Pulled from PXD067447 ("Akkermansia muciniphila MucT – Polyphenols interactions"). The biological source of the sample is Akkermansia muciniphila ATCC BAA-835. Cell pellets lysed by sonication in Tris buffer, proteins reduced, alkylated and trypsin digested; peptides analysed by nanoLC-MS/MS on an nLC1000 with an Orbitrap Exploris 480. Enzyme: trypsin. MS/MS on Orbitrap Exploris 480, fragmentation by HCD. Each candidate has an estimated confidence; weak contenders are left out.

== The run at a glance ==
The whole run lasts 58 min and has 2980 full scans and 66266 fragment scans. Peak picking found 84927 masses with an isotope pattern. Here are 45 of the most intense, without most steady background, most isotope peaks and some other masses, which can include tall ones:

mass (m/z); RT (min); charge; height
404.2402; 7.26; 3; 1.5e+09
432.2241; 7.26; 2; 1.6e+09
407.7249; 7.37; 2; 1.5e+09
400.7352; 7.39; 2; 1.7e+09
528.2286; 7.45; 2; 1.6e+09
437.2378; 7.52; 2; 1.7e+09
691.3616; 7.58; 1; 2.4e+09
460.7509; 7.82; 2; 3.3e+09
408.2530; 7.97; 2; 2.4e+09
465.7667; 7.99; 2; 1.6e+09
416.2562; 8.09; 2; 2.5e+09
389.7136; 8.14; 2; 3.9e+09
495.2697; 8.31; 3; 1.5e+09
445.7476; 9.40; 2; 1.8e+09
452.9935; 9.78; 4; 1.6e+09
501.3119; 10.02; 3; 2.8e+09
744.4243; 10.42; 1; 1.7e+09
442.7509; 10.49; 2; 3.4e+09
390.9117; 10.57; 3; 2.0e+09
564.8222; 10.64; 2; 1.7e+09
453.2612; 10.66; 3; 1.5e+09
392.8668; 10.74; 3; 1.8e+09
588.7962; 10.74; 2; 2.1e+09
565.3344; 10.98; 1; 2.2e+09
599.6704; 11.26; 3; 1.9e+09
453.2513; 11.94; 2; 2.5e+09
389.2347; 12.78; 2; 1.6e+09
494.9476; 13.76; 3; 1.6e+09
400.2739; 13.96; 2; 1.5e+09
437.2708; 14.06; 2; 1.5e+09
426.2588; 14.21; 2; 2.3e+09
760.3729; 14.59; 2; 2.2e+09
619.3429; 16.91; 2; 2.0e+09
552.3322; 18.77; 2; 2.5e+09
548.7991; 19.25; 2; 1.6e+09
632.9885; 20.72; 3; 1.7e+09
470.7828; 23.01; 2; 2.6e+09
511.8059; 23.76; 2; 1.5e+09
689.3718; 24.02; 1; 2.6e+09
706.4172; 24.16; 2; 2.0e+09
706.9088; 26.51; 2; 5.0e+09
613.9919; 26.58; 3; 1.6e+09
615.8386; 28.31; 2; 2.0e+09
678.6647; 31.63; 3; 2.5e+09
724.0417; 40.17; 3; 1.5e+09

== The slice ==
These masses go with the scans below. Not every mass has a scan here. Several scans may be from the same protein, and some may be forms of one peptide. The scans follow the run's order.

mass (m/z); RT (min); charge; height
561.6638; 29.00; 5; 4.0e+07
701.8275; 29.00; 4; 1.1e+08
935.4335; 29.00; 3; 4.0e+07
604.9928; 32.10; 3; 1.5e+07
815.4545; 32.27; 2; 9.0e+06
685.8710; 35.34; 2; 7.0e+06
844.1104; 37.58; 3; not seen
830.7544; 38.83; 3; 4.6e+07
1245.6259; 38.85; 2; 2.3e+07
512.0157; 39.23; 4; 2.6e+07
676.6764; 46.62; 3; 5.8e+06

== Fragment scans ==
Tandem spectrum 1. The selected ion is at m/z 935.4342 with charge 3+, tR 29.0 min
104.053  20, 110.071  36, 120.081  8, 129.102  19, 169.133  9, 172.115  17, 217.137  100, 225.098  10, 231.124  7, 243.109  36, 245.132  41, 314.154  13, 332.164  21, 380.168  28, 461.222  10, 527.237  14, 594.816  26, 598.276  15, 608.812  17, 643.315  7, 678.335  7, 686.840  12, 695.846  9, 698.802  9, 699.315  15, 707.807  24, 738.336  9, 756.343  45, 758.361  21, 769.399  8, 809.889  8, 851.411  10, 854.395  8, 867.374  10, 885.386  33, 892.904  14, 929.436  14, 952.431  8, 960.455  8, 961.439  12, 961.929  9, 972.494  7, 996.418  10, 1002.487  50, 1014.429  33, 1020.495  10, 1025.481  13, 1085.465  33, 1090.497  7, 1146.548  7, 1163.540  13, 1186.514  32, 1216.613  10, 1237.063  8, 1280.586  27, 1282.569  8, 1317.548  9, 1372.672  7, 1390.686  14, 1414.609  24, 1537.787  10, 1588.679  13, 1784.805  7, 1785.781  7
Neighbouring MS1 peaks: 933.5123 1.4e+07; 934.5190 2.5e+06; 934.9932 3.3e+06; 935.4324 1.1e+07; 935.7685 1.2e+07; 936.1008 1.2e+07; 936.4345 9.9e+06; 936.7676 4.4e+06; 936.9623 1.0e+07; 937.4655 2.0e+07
Proposed peptide: MLSFFEKHPVSSPMTAEEGTAFHHS
Estimated confidence: confident
From: Glutamate decarboxylase (Amuc_0372, B2UN99)
Annotation:
104.053,imm(M)
110.071,imm(H)
120.081,imm(F)
217.137,a2
225.098,y2-H2O
243.109,y2
245.132,b2
314.154,b3-H2O
332.164,b3
380.168,y3
461.222,b4-H2O
527.237,y4
598.276,y5
608.812,b10²⁺
686.840,b12-H2O²⁺
695.846,b12²⁺
698.802,y13-H2O²⁺
699.315,y6
707.807,y13²⁺
738.336,y7-H2O
756.343,y7
809.889,b14²⁺
851.411,b15-H2O²⁺
867.374,y8-H2O
885.386,y8
892.904,y17²⁺
929.436,precursor-H2O³⁺
952.431,y18-H2O²⁺
960.455,b17²⁺
961.439,y18²⁺
996.418,y9-H2O
1002.487,b8-H2O
1014.429,y9
1020.495,b8
1025.481,y19²⁺
1085.465,y10
1163.540,y21²⁺
1186.514,y11
1216.613,b10
1237.063,y22²⁺
1280.586,y23²⁺
1317.548,y12
1372.672,b12-H2O
1390.686,b12
1414.609,y13
1588.679,y15
1784.805,y17

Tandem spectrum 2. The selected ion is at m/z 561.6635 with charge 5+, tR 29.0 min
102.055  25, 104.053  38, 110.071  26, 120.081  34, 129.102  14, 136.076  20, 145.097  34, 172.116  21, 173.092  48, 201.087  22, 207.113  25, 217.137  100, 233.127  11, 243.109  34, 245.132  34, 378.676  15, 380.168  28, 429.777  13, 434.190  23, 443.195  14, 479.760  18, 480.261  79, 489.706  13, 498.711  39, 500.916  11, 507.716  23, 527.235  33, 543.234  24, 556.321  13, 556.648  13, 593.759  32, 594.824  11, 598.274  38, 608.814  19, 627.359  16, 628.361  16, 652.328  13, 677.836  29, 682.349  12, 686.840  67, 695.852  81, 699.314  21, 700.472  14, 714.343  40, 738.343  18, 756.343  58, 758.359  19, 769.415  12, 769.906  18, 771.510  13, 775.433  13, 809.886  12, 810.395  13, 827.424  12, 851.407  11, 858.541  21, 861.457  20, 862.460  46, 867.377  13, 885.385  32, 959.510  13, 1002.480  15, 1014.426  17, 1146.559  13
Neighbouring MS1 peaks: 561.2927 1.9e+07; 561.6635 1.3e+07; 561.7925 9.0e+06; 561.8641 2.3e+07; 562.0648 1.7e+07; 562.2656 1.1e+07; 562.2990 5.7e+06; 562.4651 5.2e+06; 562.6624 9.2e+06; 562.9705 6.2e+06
Same neutral mass as scan 1, in a different charge state and at about the same time. Recurring here: scan 1's y2, y3, y4, y5, y6, y7, y8 and y9.
Proposed peptide: MLSFFEKHPVSSPMTAEEGTAFHHS
Estimated confidence: confident
From: Glutamate decarboxylase (Amuc_0372, B2UN99)
Annotation:
102.055,imm(E)
104.053,imm(M)
110.071,imm(H)
120.081,imm(F)
145.097,internal TA-CO
173.092,internal TA
201.087,internal AE
217.137,a2
243.109,y2
245.132,b2
378.676,y7²⁺
380.168,y3
434.190,y8-H2O²⁺
443.195,y8²⁺
498.711,y9-H2O²⁺
507.716,y9²⁺
527.235,y4
543.234,y10²⁺
593.759,y11²⁺
598.274,y5
608.814,b10²⁺
652.328,b11²⁺
686.840,b12-H2O²⁺
695.852,b12²⁺
699.314,y6
756.343,y7
809.886,b14²⁺
851.407,b15-H2O²⁺
867.377,y8-H2O
885.385,y8
1002.480,b8-H2O
1014.426,y9

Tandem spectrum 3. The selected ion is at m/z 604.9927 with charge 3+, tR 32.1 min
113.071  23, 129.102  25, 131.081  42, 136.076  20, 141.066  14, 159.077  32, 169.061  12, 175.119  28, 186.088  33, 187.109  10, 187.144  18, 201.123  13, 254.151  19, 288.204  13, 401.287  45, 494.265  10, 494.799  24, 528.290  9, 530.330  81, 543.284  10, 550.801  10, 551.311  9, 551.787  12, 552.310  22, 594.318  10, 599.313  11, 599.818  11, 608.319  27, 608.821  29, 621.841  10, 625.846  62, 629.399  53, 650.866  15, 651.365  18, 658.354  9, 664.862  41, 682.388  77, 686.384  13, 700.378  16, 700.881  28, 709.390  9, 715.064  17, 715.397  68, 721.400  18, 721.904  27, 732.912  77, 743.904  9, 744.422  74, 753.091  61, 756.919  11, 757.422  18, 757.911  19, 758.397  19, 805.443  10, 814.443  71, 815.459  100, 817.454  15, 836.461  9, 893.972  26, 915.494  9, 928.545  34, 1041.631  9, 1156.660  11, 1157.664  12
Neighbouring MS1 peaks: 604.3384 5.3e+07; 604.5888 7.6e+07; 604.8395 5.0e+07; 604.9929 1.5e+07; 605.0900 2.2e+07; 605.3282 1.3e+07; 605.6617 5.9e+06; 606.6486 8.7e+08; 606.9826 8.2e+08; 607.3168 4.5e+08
Proposed peptide: ANYTLFDLSDKLRTR
Estimated confidence: confident
From: Glutamate decarboxylase (Amuc_0372, B2UN99)
Annotation:
136.076,imm(Y)
169.061,b2-NH3
175.119,y1
186.088,b2
494.799,y8²⁺
552.310,y9²⁺
599.313,precursor-NH3³⁺
625.846,y10²⁺
682.388,y11²⁺
732.912,y12²⁺
805.443,y13-H2O²⁺
814.443,y13²⁺
Likely co-fragmented peptide: GTLSSVRDEKGKDILADVELLR (4+, m/z 604.34): b2 159.077, y2 288.204, y3 401.287, y4 530.330, y5 629.399, y6 744.422, y7 815.459, y8 928.545, y9 1041.631, y10 1156.660

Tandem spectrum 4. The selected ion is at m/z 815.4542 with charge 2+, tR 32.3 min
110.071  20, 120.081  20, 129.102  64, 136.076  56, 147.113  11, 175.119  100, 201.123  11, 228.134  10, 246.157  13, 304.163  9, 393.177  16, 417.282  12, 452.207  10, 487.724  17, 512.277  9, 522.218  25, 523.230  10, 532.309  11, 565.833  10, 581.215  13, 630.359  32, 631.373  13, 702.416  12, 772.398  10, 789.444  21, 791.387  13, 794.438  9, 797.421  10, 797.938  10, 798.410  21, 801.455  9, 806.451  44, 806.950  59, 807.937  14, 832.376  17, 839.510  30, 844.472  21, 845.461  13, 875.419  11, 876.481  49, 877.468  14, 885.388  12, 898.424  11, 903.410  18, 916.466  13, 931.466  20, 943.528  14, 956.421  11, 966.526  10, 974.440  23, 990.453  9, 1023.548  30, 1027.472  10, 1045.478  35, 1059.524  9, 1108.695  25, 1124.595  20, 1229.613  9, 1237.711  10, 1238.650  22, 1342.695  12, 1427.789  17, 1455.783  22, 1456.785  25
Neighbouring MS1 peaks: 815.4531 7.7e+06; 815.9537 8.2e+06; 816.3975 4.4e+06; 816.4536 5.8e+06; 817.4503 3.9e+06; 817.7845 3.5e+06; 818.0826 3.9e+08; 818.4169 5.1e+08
Proposed peptide: unassigned

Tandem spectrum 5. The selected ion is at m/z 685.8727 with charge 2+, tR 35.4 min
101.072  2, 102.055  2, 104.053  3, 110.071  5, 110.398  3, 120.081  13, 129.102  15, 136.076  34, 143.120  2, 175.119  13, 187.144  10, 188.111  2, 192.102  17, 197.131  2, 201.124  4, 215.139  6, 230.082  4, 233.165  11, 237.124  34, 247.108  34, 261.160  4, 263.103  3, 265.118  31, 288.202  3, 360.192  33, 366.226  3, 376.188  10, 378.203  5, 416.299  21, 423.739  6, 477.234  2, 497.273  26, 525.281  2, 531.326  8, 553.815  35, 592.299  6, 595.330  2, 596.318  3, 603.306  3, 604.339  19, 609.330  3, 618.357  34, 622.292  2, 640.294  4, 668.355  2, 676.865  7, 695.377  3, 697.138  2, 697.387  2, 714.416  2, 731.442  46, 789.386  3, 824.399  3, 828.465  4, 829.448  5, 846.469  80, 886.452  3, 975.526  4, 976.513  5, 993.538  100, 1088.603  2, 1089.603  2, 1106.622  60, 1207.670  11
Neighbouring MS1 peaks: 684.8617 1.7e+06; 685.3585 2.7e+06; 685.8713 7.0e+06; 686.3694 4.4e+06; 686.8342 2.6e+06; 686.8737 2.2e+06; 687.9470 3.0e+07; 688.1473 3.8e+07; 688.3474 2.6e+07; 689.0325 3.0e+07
Proposed peptide: YTLFDLSDKLR
Estimated confidence: confident
From: Glutamate decarboxylase (Amuc_0372, B2UN99)
Annotation:
120.081,imm(F)
136.076,imm(Y)
175.119,y1
187.144,internal TL-CO
197.131,internal TL-H2O
201.124,internal LS
215.139,internal TL
233.165,internal LF-CO
237.124,a2
247.108,b2-H2O
261.160,internal LF
263.103,internal FD
265.118,b2
288.202,y2
360.192,b3-H2O
366.226,y6²⁺
376.188,internal LFD
378.203,b3
416.299,y3
423.739,y7²⁺
477.234,internal TLFD
497.273,y8²⁺
531.326,y4
553.815,y9²⁺
595.330,y10-H2O²⁺
604.339,y10²⁺
618.357,y5
622.292,b5-H2O
640.294,b5
676.865,precursor-H2O²⁺
714.416,y6-NH3
731.442,y6
828.465,y7-H2O
829.448,y7-NH3
846.469,y7
975.526,y8-H2O
976.513,y8-NH3
993.538,y8
1088.603,y9-H2O
1089.603,y9-NH3
1106.622,y9
1207.670,y10

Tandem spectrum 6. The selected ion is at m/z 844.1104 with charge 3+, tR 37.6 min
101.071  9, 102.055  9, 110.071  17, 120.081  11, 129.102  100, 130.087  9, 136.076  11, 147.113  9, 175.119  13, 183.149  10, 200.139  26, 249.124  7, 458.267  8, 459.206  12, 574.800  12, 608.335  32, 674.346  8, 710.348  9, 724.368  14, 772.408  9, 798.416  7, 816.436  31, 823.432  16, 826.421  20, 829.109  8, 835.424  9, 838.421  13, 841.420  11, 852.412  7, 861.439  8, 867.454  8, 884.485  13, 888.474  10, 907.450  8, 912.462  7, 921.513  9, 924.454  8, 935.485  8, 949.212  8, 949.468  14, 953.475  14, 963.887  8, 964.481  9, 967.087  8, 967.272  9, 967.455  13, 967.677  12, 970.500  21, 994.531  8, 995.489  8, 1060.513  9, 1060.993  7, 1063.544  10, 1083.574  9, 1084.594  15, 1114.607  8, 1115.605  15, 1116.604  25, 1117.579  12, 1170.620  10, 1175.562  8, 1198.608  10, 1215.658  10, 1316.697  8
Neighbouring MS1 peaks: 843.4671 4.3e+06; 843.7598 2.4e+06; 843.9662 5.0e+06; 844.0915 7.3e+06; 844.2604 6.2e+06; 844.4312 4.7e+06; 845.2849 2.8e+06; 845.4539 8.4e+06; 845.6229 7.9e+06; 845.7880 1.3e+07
Proposed peptide: VMVRQGFSKDLADLFLEDYKR
Estimated confidence: probable
From: Glutamate decarboxylase (Amuc_0372, B2UN99)
Annotation:
101.071,imm(Q)
102.055,imm(E)
120.081,imm(F)
136.076,imm(Y)
175.119,y1
574.800,b10²⁺
710.348,y5
724.368,b13²⁺
772.408,b14-NH3²⁺
823.432,y6
953.475,y7-NH3
970.500,y7
1083.574,y8
1198.608,y9

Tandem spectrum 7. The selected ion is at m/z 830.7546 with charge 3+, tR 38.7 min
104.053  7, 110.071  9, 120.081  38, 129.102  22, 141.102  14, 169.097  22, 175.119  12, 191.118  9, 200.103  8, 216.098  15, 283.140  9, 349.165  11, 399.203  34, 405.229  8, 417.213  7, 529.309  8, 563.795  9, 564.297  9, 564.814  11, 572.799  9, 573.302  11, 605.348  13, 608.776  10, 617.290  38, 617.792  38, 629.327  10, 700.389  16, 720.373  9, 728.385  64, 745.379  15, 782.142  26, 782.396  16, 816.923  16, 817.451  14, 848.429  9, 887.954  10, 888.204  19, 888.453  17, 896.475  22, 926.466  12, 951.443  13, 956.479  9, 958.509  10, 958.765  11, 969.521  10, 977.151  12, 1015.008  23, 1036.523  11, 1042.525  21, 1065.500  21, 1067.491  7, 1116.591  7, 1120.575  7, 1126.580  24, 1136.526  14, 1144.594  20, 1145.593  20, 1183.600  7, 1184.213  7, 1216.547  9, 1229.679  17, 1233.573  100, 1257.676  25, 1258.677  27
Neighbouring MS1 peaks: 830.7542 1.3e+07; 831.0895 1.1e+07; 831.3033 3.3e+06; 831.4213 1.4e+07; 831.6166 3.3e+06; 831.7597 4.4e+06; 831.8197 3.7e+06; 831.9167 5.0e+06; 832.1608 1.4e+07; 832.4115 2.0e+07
Proposed peptide: TRGWQVPAFTLPANCQDTVVMR
Estimated confidence: confident
From: Glutamate decarboxylase (Amuc_0372, B2UN99)
Annotation:
104.053,imm(M)
120.081,imm(F)
141.102,internal PA-CO
169.097,internal PA
175.119,y1
283.140,internal PAN
405.229,y3
417.213,internal PAFT
563.795,b10-H2O²⁺
564.297,b10-H2O²⁺ M+1
572.799,b10²⁺
573.302,b10²⁺ M+1
605.348,y5
608.776,y11-NH3²⁺
617.290,y11²⁺
617.792,y11²⁺ M+1
700.389,a6
720.373,y6
728.385,b6
848.429,y7
896.475,b8
951.443,y8
1116.591,a10
1126.580,b10-H2O
1136.526,y10
1144.594,b10
1145.593,b10 M+1
1216.547,y11-NH3
1229.679,a11
1233.573,y11
1257.676,b11
1258.677,b11 M+1

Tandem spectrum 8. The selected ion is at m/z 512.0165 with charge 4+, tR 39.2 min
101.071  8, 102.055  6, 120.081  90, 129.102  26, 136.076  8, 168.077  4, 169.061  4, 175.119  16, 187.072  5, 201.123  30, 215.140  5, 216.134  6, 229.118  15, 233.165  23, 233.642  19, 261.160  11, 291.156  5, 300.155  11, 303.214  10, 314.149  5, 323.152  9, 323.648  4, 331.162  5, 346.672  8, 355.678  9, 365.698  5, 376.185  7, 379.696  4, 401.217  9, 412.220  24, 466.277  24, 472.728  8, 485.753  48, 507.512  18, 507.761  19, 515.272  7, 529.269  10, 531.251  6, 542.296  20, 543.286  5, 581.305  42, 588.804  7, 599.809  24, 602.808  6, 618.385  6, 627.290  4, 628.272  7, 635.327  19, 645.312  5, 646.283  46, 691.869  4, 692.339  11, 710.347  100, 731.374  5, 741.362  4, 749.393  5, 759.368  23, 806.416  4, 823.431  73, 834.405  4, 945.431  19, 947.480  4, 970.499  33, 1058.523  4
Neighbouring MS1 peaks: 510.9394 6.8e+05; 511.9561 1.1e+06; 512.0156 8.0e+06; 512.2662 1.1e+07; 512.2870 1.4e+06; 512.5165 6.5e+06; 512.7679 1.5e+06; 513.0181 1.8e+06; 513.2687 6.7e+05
Compared with scan 6, the neutral mass is about 485.27 Da lighter. Recurring here: that scan's y1, y5, y6 and y7.
Proposed peptide: QGFSKDLADLFLEDYKR
Estimated confidence: confident
From: Glutamate decarboxylase (Amuc_0372, B2UN99)
Annotation:
101.071,a1
102.055,imm(E)
120.081,imm(F)
136.076,imm(Y)
168.077,b2-H2O
169.061,b2-NH3
175.119,y1
187.072,internal AD
201.123,internal DL-CO
216.134,internal SK
229.118,internal DL
233.165,internal LF-CO
233.642,y3²⁺
261.160,internal LF
291.156,y4²⁺
300.155,internal DLA
303.214,y2
323.152,b6-H2O²⁺
323.648,b6-NH3²⁺
331.162,internal SKD
346.672,y5-H2O²⁺
355.678,y5²⁺
376.185,internal DLF
379.696,b7-H2O²⁺
412.220,y6²⁺
466.277,y3
472.728,b9-H2O²⁺
485.753,y7²⁺
507.512,precursor-H2O⁴⁺
507.761,precursor-NH3⁴⁺
529.269,b10-H2O²⁺
531.251,b5-NH3
542.296,y8²⁺
581.305,y4
599.809,y9²⁺
602.808,b11-H2O²⁺
635.327,y10²⁺
646.283,b6-NH3
691.869,y11²⁺
692.339,y5-H2O
710.347,y5
759.368,b7-NH3
823.431,y6
945.431,b9-NH3
970.499,y7
1058.523,b10-NH3

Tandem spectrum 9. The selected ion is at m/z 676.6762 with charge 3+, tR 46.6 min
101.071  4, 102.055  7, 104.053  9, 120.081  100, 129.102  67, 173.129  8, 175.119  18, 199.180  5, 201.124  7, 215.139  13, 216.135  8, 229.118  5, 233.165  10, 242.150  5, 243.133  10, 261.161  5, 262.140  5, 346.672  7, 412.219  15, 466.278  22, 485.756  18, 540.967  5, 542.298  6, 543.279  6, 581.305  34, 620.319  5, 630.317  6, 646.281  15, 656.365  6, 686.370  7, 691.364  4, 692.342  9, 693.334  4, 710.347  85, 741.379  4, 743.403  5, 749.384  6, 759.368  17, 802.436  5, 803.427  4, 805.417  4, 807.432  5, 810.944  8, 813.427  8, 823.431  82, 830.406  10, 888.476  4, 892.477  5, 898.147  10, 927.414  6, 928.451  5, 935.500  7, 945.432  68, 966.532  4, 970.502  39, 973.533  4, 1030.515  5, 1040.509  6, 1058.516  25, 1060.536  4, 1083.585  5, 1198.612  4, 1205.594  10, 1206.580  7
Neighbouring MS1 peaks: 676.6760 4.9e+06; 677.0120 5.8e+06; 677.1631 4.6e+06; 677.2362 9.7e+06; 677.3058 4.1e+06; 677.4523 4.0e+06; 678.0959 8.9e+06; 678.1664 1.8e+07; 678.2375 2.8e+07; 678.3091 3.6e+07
Compared with scan 8, this peptide measures about 17.03 Da lighter. Shared peaks include scan 8's y3, y4, y5, y6, y6²⁺, y7, y7²⁺ and y8²⁺.
Proposed peptide: (-17.03)-QGFSKDLADLFLEDYKR
Estimated confidence: confident
From: Glutamate decarboxylase (Amuc_0372, B2UN99)
Annotation:
101.071,imm(Q)
102.055,imm(E)
120.081,imm(F)
175.119,y1
201.124,internal DL-CO
215.139,internal LE-CO
216.135,internal SK
229.118,internal DL
233.165,internal LF-CO
243.133,internal LE
261.161,internal LF
346.672,y5-H2O²⁺
412.219,y6²⁺
466.278,y3
485.756,y7²⁺
542.298,y8²⁺
581.305,y4
646.281,b6
692.342,y5-H2O
710.347,y5
749.384,y12²⁺
759.368,b7
805.417,y6-H2O
813.427,y13²⁺
823.431,y6
830.406,b8
927.414,b9-H2O
945.432,b9
970.502,y7
1030.515,a10
1040.509,b10-H2O
1058.516,b10
1083.585,y8
1198.612,y9
1205.594,b11

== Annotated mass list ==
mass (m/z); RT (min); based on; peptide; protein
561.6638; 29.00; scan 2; MLSFFEKHPVSSPMTAEEGTAFHHS; Glutamate decarboxylase (B2UN99)
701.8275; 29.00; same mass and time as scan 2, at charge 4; MLSFFEKHPVSSPMTAEEGTAFHHS; Glutamate decarboxylase (B2UN99)
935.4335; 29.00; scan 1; MLSFFEKHPVSSPMTAEEGTAFHHS; Glutamate decarboxylase (B2UN99)
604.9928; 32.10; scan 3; ANYTLFDLSDKLRTR; Glutamate decarboxylase (B2UN99)
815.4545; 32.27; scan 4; unlabelled; -
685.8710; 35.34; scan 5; YTLFDLSDKLR; Glutamate decarboxylase (B2UN99)
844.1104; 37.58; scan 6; VMVRQGFSKDLADLFLEDYKR; Glutamate decarboxylase (B2UN99)
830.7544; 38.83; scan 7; TRGWQVPAFTLPANCQDTVVMR; Glutamate decarboxylase (B2UN99)
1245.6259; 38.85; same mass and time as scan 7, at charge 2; TRGWQVPAFTLPANCQDTVVMR; Glutamate decarboxylase (B2UN99)
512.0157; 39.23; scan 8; QGFSKDLADLFLEDYKR; Glutamate decarboxylase (B2UN99)
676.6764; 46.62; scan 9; (-17.03)-QGFSKDLADLFLEDYKR; Glutamate decarboxylase (B2UN99)

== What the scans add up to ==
- Scans 1, 2, 3, 5, 6, 7, 8 and 9: 6 peptides of Glutamate decarboxylase (Amuc_0372, B2UN99). These scans cover residues 386-466 of its 466 residues.